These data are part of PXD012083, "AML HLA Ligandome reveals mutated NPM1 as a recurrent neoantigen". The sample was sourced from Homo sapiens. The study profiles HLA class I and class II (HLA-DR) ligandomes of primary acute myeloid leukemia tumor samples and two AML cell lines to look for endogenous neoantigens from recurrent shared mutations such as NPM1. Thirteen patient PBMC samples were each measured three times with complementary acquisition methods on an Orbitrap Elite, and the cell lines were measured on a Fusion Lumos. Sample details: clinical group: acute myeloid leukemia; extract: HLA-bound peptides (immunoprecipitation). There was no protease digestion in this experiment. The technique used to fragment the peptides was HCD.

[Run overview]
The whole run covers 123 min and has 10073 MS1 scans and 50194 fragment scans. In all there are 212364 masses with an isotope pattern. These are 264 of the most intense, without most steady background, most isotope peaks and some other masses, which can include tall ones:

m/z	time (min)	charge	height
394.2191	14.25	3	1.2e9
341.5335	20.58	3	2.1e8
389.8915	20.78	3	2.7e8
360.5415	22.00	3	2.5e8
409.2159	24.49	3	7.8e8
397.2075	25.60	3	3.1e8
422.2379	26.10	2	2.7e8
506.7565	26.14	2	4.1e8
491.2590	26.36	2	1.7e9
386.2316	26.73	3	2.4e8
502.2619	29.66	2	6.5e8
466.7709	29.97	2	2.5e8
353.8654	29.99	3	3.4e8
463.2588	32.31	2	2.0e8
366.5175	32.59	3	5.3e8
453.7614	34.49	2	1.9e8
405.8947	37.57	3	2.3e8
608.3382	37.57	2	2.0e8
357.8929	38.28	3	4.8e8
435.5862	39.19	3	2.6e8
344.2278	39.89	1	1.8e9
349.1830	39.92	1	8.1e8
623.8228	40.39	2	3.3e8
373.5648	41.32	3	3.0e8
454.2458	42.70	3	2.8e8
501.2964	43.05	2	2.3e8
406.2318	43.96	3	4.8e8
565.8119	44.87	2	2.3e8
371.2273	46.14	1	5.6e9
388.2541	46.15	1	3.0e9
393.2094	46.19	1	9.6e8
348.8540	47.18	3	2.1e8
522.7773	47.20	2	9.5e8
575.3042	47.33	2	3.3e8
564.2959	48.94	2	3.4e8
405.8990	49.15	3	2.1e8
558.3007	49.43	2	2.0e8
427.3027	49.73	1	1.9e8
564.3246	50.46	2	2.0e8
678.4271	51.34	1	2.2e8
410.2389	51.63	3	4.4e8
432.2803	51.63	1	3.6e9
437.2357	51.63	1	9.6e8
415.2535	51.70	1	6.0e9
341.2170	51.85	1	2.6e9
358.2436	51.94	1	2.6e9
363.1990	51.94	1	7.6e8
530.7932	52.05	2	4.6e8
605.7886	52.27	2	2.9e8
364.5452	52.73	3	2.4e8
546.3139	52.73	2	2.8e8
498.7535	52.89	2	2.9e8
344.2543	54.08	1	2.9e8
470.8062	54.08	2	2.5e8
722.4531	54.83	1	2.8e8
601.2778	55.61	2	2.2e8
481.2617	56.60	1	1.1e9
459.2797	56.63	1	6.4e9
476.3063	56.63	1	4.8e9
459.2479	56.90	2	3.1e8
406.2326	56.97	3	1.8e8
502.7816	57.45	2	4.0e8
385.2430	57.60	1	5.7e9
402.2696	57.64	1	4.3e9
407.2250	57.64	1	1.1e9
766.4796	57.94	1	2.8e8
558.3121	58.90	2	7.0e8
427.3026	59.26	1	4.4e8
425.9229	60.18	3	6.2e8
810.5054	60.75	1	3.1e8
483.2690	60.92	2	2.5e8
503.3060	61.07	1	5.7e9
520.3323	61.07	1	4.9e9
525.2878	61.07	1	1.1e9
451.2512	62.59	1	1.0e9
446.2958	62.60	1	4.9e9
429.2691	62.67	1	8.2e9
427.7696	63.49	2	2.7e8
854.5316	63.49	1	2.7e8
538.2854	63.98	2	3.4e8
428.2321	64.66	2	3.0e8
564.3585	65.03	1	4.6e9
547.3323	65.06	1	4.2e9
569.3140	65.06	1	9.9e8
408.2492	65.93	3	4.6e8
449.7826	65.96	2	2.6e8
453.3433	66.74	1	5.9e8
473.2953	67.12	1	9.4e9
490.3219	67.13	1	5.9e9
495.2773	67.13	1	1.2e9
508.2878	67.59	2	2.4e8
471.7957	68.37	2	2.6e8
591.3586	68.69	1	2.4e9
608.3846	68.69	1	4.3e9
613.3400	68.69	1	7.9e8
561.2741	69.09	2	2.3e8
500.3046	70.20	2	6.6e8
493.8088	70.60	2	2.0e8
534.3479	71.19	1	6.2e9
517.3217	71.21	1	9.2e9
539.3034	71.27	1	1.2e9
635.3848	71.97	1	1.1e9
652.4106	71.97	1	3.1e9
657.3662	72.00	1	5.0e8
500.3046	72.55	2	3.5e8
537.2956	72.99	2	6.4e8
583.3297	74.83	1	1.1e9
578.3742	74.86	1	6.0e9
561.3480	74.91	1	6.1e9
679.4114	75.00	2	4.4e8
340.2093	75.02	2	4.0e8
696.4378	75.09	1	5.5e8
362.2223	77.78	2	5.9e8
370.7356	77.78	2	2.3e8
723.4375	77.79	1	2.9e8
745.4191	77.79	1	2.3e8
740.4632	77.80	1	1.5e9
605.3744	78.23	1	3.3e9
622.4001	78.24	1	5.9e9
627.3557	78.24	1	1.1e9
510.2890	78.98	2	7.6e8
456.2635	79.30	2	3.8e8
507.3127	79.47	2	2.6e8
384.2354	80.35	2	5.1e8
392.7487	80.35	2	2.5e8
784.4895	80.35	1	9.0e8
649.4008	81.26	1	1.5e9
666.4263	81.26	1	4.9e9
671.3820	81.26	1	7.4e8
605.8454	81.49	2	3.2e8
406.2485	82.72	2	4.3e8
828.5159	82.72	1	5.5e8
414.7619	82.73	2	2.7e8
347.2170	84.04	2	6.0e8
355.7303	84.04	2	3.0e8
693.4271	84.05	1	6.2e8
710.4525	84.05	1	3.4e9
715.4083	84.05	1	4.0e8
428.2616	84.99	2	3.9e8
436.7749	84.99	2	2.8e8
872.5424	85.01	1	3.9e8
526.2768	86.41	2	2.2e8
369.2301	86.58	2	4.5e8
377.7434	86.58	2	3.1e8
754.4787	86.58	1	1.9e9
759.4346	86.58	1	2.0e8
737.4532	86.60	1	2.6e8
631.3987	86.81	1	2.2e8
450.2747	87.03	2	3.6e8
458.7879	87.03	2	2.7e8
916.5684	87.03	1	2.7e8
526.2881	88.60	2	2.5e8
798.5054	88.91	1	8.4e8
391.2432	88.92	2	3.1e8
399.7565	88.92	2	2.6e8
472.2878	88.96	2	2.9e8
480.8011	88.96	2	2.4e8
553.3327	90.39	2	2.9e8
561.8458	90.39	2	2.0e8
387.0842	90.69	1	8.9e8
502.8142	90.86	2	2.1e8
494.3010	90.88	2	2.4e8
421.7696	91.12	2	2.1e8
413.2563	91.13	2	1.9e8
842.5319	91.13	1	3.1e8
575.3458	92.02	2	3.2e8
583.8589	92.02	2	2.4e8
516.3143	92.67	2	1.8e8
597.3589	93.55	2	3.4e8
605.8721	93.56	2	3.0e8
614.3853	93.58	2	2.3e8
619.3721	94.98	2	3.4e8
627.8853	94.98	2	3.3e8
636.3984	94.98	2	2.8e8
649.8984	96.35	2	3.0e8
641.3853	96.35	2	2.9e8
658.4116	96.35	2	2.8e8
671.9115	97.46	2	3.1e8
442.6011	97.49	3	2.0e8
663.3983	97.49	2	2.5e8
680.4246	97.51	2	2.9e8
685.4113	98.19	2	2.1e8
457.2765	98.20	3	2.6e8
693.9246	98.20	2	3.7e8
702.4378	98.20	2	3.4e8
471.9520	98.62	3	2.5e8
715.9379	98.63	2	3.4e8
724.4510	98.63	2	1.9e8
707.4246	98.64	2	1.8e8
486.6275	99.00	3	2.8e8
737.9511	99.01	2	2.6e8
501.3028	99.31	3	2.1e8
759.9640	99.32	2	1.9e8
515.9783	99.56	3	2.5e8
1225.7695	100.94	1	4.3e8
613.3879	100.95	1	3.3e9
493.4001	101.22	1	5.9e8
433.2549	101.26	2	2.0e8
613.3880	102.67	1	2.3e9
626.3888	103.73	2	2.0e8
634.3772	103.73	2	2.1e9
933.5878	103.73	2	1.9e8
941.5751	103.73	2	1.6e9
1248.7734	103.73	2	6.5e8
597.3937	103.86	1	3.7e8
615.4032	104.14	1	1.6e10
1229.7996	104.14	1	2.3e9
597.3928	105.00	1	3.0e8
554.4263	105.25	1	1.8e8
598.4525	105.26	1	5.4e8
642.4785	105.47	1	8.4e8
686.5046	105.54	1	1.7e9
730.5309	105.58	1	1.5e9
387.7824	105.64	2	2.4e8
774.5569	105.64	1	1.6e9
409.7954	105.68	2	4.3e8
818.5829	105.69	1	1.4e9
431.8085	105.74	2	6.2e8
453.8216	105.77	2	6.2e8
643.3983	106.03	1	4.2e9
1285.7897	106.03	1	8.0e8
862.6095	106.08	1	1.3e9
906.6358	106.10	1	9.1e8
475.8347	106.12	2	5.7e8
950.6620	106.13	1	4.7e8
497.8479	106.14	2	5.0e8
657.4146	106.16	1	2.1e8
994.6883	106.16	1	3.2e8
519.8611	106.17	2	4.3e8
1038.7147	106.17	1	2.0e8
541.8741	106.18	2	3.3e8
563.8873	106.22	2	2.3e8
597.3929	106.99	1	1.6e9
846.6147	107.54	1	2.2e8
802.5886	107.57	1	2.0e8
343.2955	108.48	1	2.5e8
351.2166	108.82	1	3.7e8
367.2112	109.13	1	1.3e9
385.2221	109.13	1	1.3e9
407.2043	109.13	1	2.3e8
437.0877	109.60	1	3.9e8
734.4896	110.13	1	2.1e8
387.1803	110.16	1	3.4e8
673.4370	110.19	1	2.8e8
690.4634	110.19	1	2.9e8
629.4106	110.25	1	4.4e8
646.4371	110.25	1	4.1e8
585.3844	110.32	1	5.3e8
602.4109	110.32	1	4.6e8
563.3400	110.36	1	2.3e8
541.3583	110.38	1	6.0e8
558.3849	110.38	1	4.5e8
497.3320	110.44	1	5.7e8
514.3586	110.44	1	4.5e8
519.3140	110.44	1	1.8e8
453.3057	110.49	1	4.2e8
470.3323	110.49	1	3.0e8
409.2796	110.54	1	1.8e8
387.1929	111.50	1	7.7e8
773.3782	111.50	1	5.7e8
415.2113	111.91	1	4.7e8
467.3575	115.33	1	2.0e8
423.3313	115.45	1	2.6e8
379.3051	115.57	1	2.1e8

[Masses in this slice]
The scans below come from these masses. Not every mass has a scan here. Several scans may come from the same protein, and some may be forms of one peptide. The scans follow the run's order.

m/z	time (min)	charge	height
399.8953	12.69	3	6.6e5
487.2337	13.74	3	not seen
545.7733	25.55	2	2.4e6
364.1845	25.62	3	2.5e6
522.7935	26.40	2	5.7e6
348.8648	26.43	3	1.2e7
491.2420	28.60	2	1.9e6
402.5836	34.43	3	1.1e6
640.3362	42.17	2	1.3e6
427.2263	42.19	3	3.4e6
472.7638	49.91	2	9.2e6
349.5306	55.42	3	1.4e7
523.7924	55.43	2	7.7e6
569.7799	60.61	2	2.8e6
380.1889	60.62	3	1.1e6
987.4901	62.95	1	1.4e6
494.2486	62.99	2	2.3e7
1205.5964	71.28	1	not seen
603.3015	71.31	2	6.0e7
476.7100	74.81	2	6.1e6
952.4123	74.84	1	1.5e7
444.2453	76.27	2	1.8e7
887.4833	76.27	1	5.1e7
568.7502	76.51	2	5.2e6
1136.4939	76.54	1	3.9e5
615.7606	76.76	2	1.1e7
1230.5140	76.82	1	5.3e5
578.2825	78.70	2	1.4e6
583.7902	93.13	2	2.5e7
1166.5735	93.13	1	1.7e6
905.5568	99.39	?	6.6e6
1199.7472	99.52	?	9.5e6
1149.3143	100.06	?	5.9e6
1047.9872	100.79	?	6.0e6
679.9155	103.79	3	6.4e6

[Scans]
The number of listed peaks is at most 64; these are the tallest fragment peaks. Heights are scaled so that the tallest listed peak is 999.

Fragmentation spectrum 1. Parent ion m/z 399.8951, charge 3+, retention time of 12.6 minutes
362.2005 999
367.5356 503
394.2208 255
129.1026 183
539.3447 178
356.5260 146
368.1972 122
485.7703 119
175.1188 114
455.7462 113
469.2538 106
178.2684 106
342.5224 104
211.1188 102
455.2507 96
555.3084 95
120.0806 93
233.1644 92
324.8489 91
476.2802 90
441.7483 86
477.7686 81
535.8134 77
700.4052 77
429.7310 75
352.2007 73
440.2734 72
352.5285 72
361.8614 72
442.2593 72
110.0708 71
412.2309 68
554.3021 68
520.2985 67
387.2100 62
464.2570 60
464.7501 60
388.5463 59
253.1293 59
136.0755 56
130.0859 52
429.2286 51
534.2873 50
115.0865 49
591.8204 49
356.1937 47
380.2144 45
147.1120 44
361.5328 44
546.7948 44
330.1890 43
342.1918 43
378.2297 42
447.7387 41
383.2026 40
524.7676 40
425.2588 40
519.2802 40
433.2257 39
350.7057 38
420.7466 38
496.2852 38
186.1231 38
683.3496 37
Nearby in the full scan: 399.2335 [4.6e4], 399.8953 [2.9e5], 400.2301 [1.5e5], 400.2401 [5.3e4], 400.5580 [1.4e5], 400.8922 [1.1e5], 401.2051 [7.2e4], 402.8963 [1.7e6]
Fragment matches: y3 at 425.2588, y6++ at 412.2309, y7++ at 485.7703, b5++ at 330.1890, b6++ at 387.2100, b7++ at 455.7462, y8-NH3++ at 555.3084, b2-NH3 at 211.1188, prec-NH3+++ at 394.2208, Imm-H at 110.0708, Imm-F at 120.0806
Peptide call: ARFQRNHRL
Probability correct: 0.98
Protein: SWI/SNF-related matrix-associated actin-dependent regulator of chromatin subfamily E member 1 (SMARCE1, Q969G3)

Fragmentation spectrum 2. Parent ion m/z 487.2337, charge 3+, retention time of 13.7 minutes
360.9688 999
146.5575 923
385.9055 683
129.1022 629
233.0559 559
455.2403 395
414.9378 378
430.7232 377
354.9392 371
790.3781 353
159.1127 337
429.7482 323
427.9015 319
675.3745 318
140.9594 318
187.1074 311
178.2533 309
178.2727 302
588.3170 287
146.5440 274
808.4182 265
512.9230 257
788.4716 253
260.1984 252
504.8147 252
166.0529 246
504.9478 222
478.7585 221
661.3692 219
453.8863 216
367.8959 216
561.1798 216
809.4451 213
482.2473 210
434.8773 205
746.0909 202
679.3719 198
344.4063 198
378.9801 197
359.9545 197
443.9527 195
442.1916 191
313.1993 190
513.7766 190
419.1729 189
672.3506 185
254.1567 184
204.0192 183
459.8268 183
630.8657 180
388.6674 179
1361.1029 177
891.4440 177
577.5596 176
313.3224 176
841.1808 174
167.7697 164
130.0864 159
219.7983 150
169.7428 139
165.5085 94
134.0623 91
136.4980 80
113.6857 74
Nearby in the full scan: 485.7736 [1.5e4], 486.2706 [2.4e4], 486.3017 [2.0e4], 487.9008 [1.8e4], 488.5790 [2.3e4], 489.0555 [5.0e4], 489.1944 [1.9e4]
Fragment matches: -
Peptide call: not identified

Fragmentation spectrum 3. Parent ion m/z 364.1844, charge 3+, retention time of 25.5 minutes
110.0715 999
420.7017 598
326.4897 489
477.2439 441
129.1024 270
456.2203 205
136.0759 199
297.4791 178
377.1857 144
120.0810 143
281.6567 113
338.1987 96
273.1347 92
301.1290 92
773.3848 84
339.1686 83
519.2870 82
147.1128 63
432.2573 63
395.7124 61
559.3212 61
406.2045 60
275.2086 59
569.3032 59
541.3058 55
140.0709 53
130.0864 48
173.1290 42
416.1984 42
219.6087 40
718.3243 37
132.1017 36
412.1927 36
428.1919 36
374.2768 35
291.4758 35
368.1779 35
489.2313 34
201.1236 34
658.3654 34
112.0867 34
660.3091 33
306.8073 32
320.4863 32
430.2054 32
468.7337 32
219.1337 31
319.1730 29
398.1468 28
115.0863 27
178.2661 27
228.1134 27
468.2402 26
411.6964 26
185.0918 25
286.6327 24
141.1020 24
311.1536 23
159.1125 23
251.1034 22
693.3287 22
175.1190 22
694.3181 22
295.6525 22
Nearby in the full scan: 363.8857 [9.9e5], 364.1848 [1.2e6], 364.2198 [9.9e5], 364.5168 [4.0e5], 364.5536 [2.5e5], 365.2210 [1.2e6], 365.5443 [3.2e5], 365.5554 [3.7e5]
Fragment matches: y1 at 132.1017, y2 at 219.1337, y4 at 432.2573, y5 at 519.2870, y6++ at 338.1987, y7++ at 395.7124, y8++ at 477.2439, b2 at 301.1290, b4++ at 286.6327, y2-H2O at 201.1236, y6-NH3 at 658.3654, y7-NH3 at 773.3848, y8-H2O++ at 468.2402, y8-NH3++ at 468.7337, b3-H2O at 398.1468, b7-NH3++ at 428.1919, a2 at 273.1347, Imm-H at 110.0715, Imm-R-NH3 at 112.0867, Imm-Y at 136.0759
Peptide call: HYDRSGRSL
Probability correct: 0.99
Protein: THO complex subunit 4 (ALYREF, Q86V81)

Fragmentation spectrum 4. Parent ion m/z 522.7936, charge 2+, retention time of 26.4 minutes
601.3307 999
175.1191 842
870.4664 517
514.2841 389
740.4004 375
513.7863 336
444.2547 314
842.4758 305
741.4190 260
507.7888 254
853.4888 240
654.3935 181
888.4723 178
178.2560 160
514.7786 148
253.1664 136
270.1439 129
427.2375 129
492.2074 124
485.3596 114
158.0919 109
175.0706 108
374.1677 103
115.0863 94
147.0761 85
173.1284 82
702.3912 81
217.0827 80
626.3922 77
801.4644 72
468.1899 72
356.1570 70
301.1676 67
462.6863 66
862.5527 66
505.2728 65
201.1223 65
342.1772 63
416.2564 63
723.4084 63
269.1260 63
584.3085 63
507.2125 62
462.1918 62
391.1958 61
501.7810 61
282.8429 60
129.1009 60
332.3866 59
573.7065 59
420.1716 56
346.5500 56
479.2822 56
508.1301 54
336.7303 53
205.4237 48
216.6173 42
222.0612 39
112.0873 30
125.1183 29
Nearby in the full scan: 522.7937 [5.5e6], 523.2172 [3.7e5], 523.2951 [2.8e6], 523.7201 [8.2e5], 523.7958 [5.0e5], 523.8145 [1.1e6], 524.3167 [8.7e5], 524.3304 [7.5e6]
Fragment matches: y1 at 175.1191, y3 at 391.1958, y5 at 601.3307, y5++ at 301.1676, y8++ at 479.2822, b2 at 175.0706, b4 at 444.2547, b6 at 654.3935, b7 at 741.4190, b8 at 870.4664, y1-NH3 at 158.0919, y3-NH3 at 374.1677, y5-NH3 at 584.3085, y6-NH3 at 740.4004, y7-NH3 at 853.4888, b3-H2O at 270.1439, b4-NH3 at 427.2375, b7-H2O at 723.4084, a2 at 147.0761, a8 at 842.4758, prec-H2O++ at 513.7863, prec-NH3++ at 514.2841, int. SI-CO at 173.1284, int. SI at 201.1223, int. SE at 217.0827, Imm-R-NH3 at 112.0873
Peptide call: SSIRPISER
Probability correct: 0.99
Protein: ADP-ribosylation factor GTPase-activating protein 2 (ARFGAP2, Q8N6H7)

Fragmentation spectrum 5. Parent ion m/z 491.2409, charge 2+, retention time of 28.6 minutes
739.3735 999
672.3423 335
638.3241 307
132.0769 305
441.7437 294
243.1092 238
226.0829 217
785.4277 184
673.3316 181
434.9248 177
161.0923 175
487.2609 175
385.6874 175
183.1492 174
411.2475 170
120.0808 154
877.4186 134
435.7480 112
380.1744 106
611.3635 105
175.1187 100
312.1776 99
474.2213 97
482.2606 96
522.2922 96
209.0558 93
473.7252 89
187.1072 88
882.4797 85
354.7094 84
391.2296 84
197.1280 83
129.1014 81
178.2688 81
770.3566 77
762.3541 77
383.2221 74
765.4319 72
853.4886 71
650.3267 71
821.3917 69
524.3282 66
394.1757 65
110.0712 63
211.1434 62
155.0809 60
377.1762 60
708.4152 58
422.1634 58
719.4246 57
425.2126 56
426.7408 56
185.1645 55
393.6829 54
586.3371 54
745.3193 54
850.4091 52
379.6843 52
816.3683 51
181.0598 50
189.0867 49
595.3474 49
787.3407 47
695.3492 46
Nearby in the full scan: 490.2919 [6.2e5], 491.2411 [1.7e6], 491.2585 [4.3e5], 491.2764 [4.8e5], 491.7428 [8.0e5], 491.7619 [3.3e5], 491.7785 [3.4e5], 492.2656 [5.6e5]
Fragment matches: y2 at 161.0923, y6 at 638.3241, y7 at 739.3735, b2 at 243.1092, b7 at 821.3917, y8-NH3 at 850.4091, y8-H2O++ at 425.2126, b2-NH3 at 226.0829, Imm-F at 120.0808
Peptide call: NQTSRSFAA
Probability correct: 0.90
Protein: Squalene synthase (FDFT1, P37268)

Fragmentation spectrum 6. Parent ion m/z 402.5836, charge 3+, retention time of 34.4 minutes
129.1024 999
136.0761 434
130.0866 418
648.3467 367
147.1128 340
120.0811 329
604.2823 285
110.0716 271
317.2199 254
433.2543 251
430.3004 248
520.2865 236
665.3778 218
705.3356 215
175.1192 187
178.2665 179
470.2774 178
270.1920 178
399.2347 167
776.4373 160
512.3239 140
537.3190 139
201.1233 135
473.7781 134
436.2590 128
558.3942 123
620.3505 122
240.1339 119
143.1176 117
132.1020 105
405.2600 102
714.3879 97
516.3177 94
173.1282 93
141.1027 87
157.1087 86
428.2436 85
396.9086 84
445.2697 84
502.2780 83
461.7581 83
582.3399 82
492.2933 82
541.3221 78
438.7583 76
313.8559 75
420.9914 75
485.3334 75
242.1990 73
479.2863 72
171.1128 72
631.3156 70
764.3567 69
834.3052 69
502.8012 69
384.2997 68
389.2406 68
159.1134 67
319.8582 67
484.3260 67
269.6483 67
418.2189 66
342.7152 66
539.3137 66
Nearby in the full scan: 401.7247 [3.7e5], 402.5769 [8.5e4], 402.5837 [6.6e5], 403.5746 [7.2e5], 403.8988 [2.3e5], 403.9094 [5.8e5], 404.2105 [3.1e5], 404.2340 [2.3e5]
Fragment matches: y1 at 147.1128, y3 at 317.2199, y3++ at 159.1134, y4 at 430.3004, y5 at 558.3942, b2 at 270.1920, b3 at 433.2543, b4 at 520.2865, b5 at 648.3467, b6 at 776.4373, b7++ at 445.2697, b8++ at 473.7781, y1-H2O at 129.1024, y1-NH3 at 130.0866, y9-H2O++ at 516.3177, b4-H2O at 502.2780, b5-NH3 at 631.3156, b7-H2O++ at 436.2590, a2 at 242.1990, a3 at 405.2600, a4 at 492.2933, a5 at 620.3505, prec-NH3+++ at 396.9086, int. IG-CO at 143.1176, int. IG at 171.1128, Imm-Y at 136.0761
Peptide call: RIYSQKIGIK
Probability correct: 0.99
Protein: Elongation factor-like GTPase 1 (EFL1, Q7Z2Z2)

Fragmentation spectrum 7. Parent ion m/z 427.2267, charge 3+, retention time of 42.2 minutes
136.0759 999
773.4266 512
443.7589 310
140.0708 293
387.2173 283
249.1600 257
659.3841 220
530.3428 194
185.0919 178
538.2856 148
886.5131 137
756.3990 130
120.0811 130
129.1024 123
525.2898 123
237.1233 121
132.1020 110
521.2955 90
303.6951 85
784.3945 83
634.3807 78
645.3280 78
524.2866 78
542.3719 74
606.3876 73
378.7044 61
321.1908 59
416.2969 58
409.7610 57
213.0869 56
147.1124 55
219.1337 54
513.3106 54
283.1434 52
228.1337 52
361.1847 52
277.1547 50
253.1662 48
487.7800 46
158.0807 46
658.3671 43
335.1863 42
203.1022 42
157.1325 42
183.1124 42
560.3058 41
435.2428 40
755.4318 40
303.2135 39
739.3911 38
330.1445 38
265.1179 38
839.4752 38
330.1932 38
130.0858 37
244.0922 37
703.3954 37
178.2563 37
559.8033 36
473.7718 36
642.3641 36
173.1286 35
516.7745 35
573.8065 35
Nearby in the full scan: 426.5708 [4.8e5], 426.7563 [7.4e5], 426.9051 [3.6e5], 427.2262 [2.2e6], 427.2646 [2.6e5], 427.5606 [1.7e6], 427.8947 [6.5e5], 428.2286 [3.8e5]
Fragment matches: y1 at 147.1124, y2 at 303.2135, y3 at 416.2969, y4 at 530.3428, y5 at 659.3841, y5++ at 330.1932, y6 at 773.4266, y6++ at 387.2173, y7 at 886.5131, y7++ at 443.7589, y8++ at 525.2898, y1-H2O at 129.1024, y1-NH3 at 130.0858, y4-NH3 at 513.3106, y5-NH3 at 642.3641, y5-H2O++ at 321.1908, y6-NH3 at 756.3990, y6-NH3++ at 378.7044, y7-NH3++ at 435.2428, y8-NH3++ at 516.7745, b2-H2O at 213.0869, a2 at 203.1022, int. LN at 228.1337, int. TY-CO at 237.1233, int. NE at 244.0922, int. YL-CO at 249.1600, int. TY at 265.1179, int. YL at 277.1547, Imm-Y at 136.0759
Peptide call: ETYLNENLRK
Probability correct: 0.99
Protein: Structural maintenance of chromosomes protein 3 (SMC3, Q9UQE7)

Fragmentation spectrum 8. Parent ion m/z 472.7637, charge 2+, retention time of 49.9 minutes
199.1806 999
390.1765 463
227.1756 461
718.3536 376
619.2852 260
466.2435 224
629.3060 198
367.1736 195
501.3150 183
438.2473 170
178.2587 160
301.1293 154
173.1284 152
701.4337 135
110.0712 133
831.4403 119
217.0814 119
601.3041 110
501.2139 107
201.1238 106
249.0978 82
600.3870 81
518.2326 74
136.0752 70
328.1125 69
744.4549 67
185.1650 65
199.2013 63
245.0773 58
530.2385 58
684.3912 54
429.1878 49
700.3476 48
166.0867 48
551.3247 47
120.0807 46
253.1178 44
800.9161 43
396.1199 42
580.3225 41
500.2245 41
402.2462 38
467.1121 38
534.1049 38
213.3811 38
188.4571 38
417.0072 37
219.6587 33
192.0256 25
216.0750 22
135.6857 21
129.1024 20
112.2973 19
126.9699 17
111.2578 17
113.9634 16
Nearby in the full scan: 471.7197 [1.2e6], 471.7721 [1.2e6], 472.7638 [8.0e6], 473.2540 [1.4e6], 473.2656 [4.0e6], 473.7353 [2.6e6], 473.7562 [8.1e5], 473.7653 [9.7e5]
Fragment matches: y2 at 253.1178, y3 at 390.1765, y4 at 518.2326, y5 at 619.2852, y6 at 718.3536, y7 at 831.4403, b2 at 227.1756, y4-H2O at 500.2245, y4-NH3 at 501.2139, y6-H2O at 700.3476, a2 at 199.1806, int. VT-CO at 173.1284, int. VT at 201.1238, int. HY at 301.1293, int. TQH at 367.1736, int. QHY at 429.1878, int. VTQH at 466.2435, int. TQHY at 530.2385, Imm-H at 110.0712, Imm-Y at 136.0752
Peptide call: LLVTQHYA
Probability correct: 0.99
Protein: Tyrosine-protein kinase SYK (SYK, P43405)

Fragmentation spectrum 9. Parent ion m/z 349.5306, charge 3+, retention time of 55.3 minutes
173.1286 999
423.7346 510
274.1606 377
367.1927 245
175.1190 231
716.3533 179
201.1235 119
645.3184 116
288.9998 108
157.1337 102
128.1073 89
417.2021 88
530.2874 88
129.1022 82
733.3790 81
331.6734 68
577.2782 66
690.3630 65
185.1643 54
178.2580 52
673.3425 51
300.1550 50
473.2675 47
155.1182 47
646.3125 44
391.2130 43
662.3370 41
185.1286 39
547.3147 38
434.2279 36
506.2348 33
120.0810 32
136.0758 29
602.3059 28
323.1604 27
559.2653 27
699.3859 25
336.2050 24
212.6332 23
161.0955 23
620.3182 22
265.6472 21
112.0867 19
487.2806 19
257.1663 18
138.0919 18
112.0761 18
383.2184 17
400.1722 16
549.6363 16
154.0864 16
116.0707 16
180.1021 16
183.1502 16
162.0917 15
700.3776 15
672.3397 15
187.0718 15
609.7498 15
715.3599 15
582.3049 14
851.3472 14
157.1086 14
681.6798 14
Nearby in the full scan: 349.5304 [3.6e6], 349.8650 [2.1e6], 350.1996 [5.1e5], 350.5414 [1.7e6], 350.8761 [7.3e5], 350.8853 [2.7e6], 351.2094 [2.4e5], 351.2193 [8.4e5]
Fragment matches: y1 at 175.1190, y3 at 434.2279, y4 at 547.3147, y4++ at 274.1606, y5 at 662.3370, y5++ at 331.6734, y6 at 733.3790, y6++ at 367.1927, y7++ at 423.7346, y8++ at 473.2675, b2 at 201.1235, y1-H2O at 157.1086, y3-NH3 at 417.2021, y4-NH3 at 530.2874, y4-NH3++ at 265.6472, y5-NH3 at 645.3184, y5-NH3++ at 323.1604, y6-H2O at 715.3599, a2 at 173.1286, int. IA-CO at 157.1337, int. IA at 185.1286, int. AD at 187.0718, int. IAD at 300.1550, Imm-R-NH3 at 112.0867
Peptide call: TVIADICRR
Probability correct: 0.99
Protein: Squalene synthase (FDFT1, P37268)

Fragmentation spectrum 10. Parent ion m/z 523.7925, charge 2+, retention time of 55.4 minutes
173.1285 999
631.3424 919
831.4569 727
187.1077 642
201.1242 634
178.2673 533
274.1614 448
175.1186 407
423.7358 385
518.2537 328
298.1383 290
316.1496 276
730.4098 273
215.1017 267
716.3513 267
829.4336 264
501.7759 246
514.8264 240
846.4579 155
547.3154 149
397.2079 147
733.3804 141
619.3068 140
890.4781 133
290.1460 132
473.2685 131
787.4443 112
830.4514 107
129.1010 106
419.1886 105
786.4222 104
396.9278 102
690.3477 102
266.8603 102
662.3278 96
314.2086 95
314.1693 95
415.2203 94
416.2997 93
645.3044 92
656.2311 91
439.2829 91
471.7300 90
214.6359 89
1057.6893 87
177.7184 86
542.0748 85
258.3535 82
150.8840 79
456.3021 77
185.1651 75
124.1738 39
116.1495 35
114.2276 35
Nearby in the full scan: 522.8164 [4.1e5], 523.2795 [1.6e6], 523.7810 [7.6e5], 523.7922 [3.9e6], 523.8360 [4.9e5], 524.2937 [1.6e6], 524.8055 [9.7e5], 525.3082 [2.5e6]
Same neutral mass as scan 9, in a different charge state and at about the same time. The peaks in common include scan 9's b2, y1, y4, y4++, y6, y7++ and y8++.
Fragment matches: y1 at 175.1186, y4 at 547.3154, y4++ at 274.1614, y6 at 733.3804, y7 at 846.4579, y7++ at 423.7358, y8++ at 473.2685, b2 at 201.1242, b3 at 314.2086, y7-NH3 at 829.4336, y7-NH3++ at 415.2203, a2 at 173.1285
Peptide call: TVIADICRR
Probability correct: 0.99
Protein: Squalene synthase (FDFT1, P37268)

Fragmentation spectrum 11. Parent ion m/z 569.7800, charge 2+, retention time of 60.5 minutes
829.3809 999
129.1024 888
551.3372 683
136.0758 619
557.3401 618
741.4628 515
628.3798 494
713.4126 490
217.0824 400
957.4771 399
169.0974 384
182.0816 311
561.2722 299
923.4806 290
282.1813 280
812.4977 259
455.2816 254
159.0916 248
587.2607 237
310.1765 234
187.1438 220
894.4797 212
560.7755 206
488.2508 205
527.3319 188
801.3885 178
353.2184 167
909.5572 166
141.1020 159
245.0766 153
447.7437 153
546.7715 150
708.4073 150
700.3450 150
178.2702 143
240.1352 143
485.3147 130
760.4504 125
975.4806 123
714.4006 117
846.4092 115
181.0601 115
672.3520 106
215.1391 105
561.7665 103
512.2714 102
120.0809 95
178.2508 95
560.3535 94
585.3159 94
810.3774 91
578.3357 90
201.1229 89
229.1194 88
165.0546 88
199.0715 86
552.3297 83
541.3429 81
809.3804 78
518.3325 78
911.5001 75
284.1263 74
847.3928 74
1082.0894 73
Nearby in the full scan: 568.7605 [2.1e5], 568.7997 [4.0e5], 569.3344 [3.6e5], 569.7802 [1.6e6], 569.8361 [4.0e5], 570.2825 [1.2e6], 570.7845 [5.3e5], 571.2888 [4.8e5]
Fragment matches: y1 at 182.0816, y2 at 310.1765, y5 at 708.4073, y6 at 894.4797, y6++ at 447.7437, y7++ at 512.2714, b2 at 245.0766, b4 at 587.2607, b5 at 700.3450, b6 at 829.3809, b7 at 957.4771, a2 at 217.0824, a5 at 672.3520, a6 at 801.3885, prec-H2O++ at 560.7755, prec-NH3++ at 561.2722, int. RLEK at 527.3319, int. EWRL at 585.3159, Imm-Y at 136.0758, Imm-W at 159.0916
Peptide call: DEWRLEKY
Probability correct: 0.99
Protein: Vesicle transport protein USE1 (USE1, Q9NZ43)

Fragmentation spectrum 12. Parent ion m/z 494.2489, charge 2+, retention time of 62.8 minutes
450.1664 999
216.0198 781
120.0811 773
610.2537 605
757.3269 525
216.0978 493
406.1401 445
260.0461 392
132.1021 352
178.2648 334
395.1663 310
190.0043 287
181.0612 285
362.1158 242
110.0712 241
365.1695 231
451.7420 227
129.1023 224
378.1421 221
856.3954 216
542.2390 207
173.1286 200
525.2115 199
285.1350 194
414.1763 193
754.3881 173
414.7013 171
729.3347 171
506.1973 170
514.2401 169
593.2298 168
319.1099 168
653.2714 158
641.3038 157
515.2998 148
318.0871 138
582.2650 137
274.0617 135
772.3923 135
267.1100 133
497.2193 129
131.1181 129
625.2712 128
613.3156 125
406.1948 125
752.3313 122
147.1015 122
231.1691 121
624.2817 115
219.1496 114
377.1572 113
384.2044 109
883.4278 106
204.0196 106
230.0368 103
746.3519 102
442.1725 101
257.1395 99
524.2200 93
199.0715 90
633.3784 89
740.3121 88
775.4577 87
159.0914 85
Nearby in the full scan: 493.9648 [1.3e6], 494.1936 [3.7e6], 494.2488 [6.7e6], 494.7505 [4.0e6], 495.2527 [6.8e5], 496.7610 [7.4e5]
Fragment matches: y1 at 132.1021, y2 at 231.1691, y4 at 515.2998, y6 at 772.3923, b2 at 216.0978, b5 at 610.2537, b6 at 757.3269, b7 at 856.3954, y6-H2O at 754.3881, y7-NH3 at 883.4278, b2-NH3 at 199.0715, b5-NH3 at 593.2298, b6-NH3 at 740.3121, a5 at 582.2650, a6 at 729.3347, int. QEH-H2O at 377.1572, int. HFV at 384.2044, int. QEH at 395.1663, int. EHF at 414.1763, int. QEHF at 542.2390, Imm-H at 110.0712, Imm-F at 120.0811
Peptide call: SQQEHFVL
Probability correct: 0.99
Protein: N-acetyltransferase ESCO2 (ESCO2, Q56NI9)

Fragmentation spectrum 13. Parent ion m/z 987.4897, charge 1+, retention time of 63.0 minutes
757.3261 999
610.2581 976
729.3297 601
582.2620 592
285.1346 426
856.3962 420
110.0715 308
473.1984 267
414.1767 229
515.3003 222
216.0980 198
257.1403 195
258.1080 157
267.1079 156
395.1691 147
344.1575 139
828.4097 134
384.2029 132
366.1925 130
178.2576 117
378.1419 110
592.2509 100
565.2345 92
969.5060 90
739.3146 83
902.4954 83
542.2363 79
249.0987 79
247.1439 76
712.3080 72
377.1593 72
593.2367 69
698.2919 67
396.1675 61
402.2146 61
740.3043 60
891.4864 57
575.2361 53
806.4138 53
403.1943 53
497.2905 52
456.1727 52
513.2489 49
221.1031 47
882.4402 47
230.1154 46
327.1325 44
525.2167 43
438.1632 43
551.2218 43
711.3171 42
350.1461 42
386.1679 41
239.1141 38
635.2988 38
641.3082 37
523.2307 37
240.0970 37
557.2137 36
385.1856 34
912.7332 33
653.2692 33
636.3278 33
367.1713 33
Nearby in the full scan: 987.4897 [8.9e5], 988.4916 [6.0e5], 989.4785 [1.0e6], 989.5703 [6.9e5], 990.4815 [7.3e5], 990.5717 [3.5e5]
Same neutral mass as scan 12, in a different charge state and at about the same time. Recurring here: scan 12's b2, b5, b6, b7 and y4.
Fragment matches: y4 at 515.3003, b2 at 216.0980, b3 at 344.1575, b4 at 473.1984, b5 at 610.2581, b6 at 757.3261, b7 at 856.3962, y4-H2O at 497.2905, y7-H2O at 882.4402, b4-NH3 at 456.1727, b5-H2O at 592.2509, b5-NH3 at 593.2367, b6-H2O at 739.3146, b6-NH3 at 740.3043, a5 at 582.2620, a6 at 729.3297, int. QE-CO at 230.1154, int. EH-CO at 239.1141, int. QE-H2O at 240.0970, int. FV at 247.1439, int. EH-H2O at 249.0987, int. HF-CO at 257.1403, int. QE at 258.1080, int. EH at 267.1079, int. HF at 285.1346, int. QEH-H2O at 377.1593, int. HFV at 384.2029, int. QQE at 386.1679, int. QEH at 395.1691, int. EHF-H2O at 396.1675, int. EHF at 414.1767, int. EHFV at 513.2489, int. QEHF at 542.2363, Imm-H at 110.0715
Peptide call: SQQEHFVL
Probability correct: 0.99
Protein: N-acetyltransferase ESCO2 (ESCO2, Q56NI9)

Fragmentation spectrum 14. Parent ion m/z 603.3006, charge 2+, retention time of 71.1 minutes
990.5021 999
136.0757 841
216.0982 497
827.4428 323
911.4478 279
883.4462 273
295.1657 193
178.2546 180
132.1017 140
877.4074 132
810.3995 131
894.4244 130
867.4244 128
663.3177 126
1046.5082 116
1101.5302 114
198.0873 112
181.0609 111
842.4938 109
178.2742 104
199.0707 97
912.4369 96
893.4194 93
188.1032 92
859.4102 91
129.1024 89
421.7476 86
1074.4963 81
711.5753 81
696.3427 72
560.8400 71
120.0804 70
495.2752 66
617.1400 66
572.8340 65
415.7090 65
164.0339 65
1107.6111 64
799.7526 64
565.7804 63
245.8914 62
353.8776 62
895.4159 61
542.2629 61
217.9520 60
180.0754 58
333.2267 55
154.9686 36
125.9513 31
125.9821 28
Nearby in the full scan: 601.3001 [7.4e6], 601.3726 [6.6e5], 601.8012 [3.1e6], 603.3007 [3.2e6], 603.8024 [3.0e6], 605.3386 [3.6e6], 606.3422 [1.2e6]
Fragment matches: y1 at 132.1017, y2 at 295.1657, y6 at 827.4428, y7 at 990.5021, b2 at 216.0982, b5 at 663.3177, b6 at 810.3995, b7 at 911.4478, b8 at 1074.4963, y8-NH3 at 1101.5302, b2-H2O at 198.0873, b2-NH3 at 199.0707, b7-H2O at 893.4194, b7-NH3 at 894.4244, a2 at 188.1032, a7 at 883.4462, a8 at 1046.5082, Imm-F at 120.0804, Imm-Y at 136.0757
Peptide call: SQYQRFTYL
Probability correct: 0.99
Protein: Nuclear factor of activated T-cells, cytoplasmic 1 (NFATC1, O95644)

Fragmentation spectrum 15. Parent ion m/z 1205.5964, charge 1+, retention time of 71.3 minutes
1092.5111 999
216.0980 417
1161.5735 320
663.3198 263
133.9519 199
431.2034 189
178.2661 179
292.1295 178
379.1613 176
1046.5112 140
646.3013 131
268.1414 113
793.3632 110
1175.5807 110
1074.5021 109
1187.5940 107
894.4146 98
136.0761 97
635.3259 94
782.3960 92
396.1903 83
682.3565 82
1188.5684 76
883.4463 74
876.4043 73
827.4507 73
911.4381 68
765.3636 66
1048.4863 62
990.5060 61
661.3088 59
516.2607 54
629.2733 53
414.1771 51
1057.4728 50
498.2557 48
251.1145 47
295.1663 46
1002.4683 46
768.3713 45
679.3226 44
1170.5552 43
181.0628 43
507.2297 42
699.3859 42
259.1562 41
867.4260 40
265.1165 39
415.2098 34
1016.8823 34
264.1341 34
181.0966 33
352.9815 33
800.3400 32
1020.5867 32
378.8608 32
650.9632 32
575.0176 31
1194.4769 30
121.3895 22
Same neutral mass as scan 14, at another charge and at about the same time. The peaks in common include scan 14's b2, b5, b7, b8, y2, y6 and y7.
Fragment matches: y2 at 295.1663, y5 at 699.3859, y6 at 827.4507, y7 at 990.5060, b2 at 216.0980, b3 at 379.1613, b5 at 663.3198, b7 at 911.4381, b8 at 1074.5021, y5-NH3 at 682.3565, b5-NH3 at 646.3013, b6-NH3 at 793.3632, b7-NH3 at 894.4146, b8-NH3 at 1057.4728, a5 at 635.3259, a7 at 883.4463, a8 at 1046.5112, prec-H2O at 1187.5940, prec-NH3 at 1188.5684, Imm-Y at 136.0761
Peptide call: SQYQRFTYL
Probability correct: 0.99
Protein: Nuclear factor of activated T-cells, cytoplasmic 1 (NFATC1, O95644)

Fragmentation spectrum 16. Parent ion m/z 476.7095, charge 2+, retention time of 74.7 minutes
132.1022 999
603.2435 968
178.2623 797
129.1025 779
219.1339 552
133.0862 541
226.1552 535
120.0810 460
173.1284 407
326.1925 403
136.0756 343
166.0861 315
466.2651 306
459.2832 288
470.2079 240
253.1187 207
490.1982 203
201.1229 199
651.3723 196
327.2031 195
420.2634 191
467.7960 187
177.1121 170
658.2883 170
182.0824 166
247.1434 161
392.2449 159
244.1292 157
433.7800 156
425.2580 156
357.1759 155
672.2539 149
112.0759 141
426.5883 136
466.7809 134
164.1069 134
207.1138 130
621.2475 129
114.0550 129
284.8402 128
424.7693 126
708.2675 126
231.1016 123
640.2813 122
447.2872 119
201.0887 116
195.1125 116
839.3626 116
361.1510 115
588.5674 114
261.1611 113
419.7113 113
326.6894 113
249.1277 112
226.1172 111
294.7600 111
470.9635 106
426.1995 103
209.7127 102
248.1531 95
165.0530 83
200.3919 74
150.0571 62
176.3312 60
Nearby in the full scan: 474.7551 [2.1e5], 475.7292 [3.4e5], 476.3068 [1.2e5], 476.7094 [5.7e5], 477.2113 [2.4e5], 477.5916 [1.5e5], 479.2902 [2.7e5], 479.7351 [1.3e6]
Fragment matches: y1 at 132.1022, y2 at 219.1339, y7 at 839.3626, b1 at 114.0550, b3 at 357.1759, b5 at 603.2435, y2-H2O at 201.1229, b4-H2O at 470.2079, a2 at 201.0887, int. DKMD at 490.1982
Peptide call: [+42.0106]-ADKMDMSL
Probability correct: 0.98
Protein: THO complex subunit 4 (ALYREF, Q86V81)

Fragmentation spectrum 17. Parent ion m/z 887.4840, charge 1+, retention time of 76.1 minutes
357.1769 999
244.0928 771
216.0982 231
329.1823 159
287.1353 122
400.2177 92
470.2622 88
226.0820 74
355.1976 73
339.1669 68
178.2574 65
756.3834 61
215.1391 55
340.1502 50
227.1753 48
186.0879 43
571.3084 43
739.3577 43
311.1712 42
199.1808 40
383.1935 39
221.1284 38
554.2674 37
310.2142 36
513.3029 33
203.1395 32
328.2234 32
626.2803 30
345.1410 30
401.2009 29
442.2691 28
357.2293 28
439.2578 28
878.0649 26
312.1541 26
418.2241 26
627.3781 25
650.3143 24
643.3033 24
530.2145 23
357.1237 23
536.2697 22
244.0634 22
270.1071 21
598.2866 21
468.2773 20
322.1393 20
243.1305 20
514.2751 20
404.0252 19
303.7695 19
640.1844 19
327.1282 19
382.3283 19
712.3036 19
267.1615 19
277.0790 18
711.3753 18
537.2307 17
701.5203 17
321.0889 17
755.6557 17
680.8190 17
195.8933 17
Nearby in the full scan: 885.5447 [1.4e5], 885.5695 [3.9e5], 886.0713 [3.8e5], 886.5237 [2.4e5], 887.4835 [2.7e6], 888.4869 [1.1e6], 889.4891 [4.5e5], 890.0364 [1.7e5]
Fragment matches: y2 at 203.1395, y4 at 418.2241, b2 at 244.0928, b3 at 357.1769, b4 at 470.2622, b5 at 571.3084, b7 at 756.3834, y4-H2O at 400.2177, y4-NH3 at 401.2009, y5-H2O at 513.3029, y6-NH3 at 627.3781, b7-NH3 at 739.3577, a2 at 216.0982, a3 at 329.1823, a4 at 442.2691, int. NA at 186.0879, int. LI-CO at 199.1808, int. IT at 215.1391, int. LI at 227.1753, int. TNA at 287.1353, int. LIT-H2O at 310.2142, int. LIT at 328.2234
Peptide call: NELITNAL
Probability correct: 0.98
Protein: Squalene synthase (FDFT1, P37268)

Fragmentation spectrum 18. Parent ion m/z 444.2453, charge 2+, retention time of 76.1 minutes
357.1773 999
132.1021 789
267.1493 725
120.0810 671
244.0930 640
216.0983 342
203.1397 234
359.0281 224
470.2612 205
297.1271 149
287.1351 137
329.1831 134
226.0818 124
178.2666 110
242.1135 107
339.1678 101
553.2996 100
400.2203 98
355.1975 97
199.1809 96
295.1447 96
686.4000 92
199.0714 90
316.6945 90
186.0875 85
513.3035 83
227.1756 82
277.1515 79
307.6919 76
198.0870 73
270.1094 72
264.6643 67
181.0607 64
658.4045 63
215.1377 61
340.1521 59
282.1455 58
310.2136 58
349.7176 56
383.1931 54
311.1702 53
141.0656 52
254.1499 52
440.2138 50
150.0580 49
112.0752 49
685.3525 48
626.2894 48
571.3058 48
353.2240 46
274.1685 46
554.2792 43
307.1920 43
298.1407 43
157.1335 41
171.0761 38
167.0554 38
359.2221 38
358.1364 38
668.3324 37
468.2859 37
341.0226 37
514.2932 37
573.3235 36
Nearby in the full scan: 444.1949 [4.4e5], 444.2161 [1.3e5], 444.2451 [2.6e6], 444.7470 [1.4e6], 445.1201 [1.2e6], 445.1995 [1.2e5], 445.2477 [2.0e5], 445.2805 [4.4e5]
The same neutral mass as scan 17, in a different charge state and at about the same time. Recurring here: scan 17's b2, b3, b4, b5 and y2.
Fragment matches: y1 at 132.1021, y2 at 203.1397, b2 at 244.0930, b3 at 357.1773, b4 at 470.2612, b5 at 571.3058, b6 at 685.3525, y4-H2O at 400.2203, y5-H2O at 513.3035, y5-NH3 at 514.2932, b2-H2O at 226.0818, b3-H2O at 339.1678, b3-NH3 at 340.1521, b5-H2O at 553.2996, b5-NH3 at 554.2792, b6-NH3 at 668.3324, a2 at 216.0983, a3 at 329.1831, int. NA at 186.0875, int. LI-CO at 199.1809, int. IT at 215.1377, int. LI at 227.1756, int. TNA at 287.1351
Peptide call: NELITNAL
Probability correct: 0.99
Protein: Squalene synthase (FDFT1, P37268)

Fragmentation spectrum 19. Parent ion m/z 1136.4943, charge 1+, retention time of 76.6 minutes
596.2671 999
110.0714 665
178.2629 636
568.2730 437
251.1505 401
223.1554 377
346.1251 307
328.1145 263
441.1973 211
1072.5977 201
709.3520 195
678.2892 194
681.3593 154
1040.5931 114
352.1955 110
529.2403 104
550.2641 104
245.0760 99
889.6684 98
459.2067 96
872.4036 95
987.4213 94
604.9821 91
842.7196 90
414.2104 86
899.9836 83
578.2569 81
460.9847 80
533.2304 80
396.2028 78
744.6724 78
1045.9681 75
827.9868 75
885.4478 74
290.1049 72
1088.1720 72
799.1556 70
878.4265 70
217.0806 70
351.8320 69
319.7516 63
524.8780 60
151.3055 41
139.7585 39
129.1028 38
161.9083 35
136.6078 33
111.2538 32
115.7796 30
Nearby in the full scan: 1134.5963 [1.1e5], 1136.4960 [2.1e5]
Fragment matches: y5 at 678.2892, b2 at 245.0760, b3 at 346.1251, b4 at 459.2067, b5 at 596.2671, b6 at 709.3520, b7 at 872.4036, b4-H2O at 441.1973, b5-H2O at 578.2569, a2 at 217.0806, a5 at 568.2730, a6 at 681.3593, int. TIH at 352.1955, int. HIY at 414.2104, int. HIYD at 529.2403, Imm-H at 110.0714
Peptide call: DETIHIYDM
Probability correct: 0.99
Protein: p21-activated protein kinase-interacting protein 1 (PAK1IP1, Q9NWT1)

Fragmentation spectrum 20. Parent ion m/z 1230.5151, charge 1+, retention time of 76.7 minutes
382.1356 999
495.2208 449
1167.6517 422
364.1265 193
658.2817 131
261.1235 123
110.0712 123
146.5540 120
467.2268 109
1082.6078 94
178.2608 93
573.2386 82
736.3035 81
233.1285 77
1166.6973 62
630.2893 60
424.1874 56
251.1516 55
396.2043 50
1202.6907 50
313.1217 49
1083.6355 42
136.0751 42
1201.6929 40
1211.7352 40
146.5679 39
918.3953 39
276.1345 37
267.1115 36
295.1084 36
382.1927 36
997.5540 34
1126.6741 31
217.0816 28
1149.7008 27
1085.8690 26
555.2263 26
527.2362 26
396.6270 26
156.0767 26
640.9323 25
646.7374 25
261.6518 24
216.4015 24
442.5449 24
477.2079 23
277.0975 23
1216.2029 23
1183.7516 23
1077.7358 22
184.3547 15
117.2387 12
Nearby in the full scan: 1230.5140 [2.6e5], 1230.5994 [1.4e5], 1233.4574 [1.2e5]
Fragment matches: y2 at 313.1217, y4 at 573.2386, y5 at 736.3035, b3 at 382.1356, b4 at 495.2208, b5 at 658.2817, b7 at 918.3953, y2-H2O at 295.1084, y4-H2O at 555.2263, b4-H2O at 477.2079, a2 at 217.0816, a4 at 467.2268, a5 at 630.2893, int. YP-CO at 233.1285, int. HI at 251.1516, int. YP at 261.1235, int. EH at 267.1115, int. YPY at 424.1874, Imm-H at 110.0712, Imm-Y at 136.0751
Peptide call: DEHIYPYMY
Probability correct: 0.99
Protein: Menin (MEN1, O00255)

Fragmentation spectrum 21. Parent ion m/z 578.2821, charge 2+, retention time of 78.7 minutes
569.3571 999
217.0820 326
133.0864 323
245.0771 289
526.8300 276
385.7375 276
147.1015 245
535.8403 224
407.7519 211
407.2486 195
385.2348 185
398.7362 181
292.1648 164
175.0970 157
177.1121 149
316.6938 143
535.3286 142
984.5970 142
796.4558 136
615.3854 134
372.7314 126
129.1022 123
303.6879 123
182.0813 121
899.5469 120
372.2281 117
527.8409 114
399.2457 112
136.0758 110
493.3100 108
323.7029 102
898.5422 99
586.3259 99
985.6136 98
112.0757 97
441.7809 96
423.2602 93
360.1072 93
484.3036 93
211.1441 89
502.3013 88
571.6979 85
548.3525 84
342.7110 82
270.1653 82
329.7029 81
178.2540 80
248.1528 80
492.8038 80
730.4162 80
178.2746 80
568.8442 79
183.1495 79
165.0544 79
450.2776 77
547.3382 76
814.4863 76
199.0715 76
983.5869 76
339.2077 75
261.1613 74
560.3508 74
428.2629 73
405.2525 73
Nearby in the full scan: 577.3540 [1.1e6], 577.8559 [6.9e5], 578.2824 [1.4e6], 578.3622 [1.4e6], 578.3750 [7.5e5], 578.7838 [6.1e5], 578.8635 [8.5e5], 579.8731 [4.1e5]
Fragment matches: y1 at 182.0813, y3 at 423.2602, y4 at 586.3259, y6 at 796.4558, y6++ at 398.7362, b2 at 245.0771, b3 at 360.1072, y3-H2O at 405.2525, a2 at 217.0820, Imm-Y at 136.0758
Peptide call: DEDPIYKLY
Probability correct: 0.99
Protein: DNA repair-scaffolding protein (SPIDR, Q14159)

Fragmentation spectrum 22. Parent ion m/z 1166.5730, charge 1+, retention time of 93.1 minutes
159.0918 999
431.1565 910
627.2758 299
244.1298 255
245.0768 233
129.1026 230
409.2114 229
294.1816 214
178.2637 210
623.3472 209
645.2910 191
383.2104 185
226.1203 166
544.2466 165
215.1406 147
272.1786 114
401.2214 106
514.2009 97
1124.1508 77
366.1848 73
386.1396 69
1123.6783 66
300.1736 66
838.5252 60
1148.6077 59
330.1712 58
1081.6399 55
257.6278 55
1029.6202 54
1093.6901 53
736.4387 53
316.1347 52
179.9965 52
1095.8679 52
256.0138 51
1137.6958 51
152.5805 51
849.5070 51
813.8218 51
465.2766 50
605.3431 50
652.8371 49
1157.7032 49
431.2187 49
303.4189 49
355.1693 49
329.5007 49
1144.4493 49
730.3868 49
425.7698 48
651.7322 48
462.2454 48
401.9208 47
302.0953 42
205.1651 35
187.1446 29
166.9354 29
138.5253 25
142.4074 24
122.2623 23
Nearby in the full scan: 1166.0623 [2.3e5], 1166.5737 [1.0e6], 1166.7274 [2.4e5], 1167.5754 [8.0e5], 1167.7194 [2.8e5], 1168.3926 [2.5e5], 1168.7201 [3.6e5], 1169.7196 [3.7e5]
Fragment matches: y2 at 294.1816, y3 at 409.2114, y5 at 623.3472, b2 at 245.0768, b3 at 431.1565, b4 at 544.2466, b5 at 645.2910, b5-H2O at 627.2758, int. IT-CO at 187.1446, int. IT at 215.1406, int. DK at 244.1298, int. WI-CO at 272.1786, int. WI at 300.1736, int. WIT-H2O at 383.2104, int. WIT at 401.2214, Imm-W at 159.0918
Peptide call: DEWITIDKF
Probability correct: 0.99
Protein: tRNA (guanosine(18)-2'-O)-methyltransferase TARBP1 (TARBP1, Q13395)

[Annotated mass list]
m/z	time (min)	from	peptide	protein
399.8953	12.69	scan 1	ARFQRNHRL	SMARCE1
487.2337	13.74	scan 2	unassigned	-
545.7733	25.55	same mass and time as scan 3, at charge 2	HYDRSGRSL	ALYREF
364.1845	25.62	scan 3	HYDRSGRSL	ALYREF
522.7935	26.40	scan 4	SSIRPISER	ARFGAP2
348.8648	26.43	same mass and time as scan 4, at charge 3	SSIRPISER	ARFGAP2
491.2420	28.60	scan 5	NQTSRSFAA	FDFT1
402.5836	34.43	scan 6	RIYSQKIGIK	EFL1
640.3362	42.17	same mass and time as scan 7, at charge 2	ETYLNENLRK	SMC3
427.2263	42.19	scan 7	ETYLNENLRK	SMC3
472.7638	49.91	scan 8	LLVTQHYA	SYK
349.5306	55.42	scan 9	TVIADICRR	FDFT1
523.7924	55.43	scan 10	TVIADICRR	FDFT1
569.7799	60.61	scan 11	DEWRLEKY	USE1
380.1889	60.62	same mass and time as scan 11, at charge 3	DEWRLEKY	USE1
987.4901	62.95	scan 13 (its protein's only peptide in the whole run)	SQQEHFVL	ESCO2 (rests on one peptide)
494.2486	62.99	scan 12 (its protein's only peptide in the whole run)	SQQEHFVL	ESCO2 (rests on one peptide)
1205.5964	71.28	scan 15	SQYQRFTYL	NFATC1
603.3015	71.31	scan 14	SQYQRFTYL	NFATC1
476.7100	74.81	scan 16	[+42.0106]-ADKMDMSL	ALYREF
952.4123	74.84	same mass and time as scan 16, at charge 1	[+42.0106]-ADKMDMSL	ALYREF
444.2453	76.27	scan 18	NELITNAL	FDFT1
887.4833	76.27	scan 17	NELITNAL	FDFT1
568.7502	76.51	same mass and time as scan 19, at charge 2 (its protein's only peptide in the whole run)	DETIHIYDM	PAK1IP1 (rests on one peptide)
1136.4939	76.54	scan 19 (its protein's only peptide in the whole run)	DETIHIYDM	PAK1IP1 (rests on one peptide)
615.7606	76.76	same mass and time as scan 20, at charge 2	DEHIYPYMY	MEN1
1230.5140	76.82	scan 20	DEHIYPYMY	MEN1
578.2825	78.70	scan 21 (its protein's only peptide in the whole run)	DEDPIYKLY	SPIDR (rests on one peptide)
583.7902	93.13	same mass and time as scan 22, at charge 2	DEWITIDKF	TARBP1
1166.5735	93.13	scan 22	DEWITIDKF	TARBP1
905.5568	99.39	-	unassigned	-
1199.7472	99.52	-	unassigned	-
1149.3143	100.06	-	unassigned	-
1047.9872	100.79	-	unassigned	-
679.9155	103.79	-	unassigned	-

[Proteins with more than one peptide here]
- Scans 3 and 16: 2 peptides of THO complex subunit 4 (ALYREF, Q86V81). These scans cover residues 2-9 and 138-146 of its 257 residues.
- Scans 5, 9, 10, 17 and 18: 3 peptides of Squalene synthase (FDFT1, P37268). These scans cover residues 48-56, 141-149 and 260-267 of its 417 residues.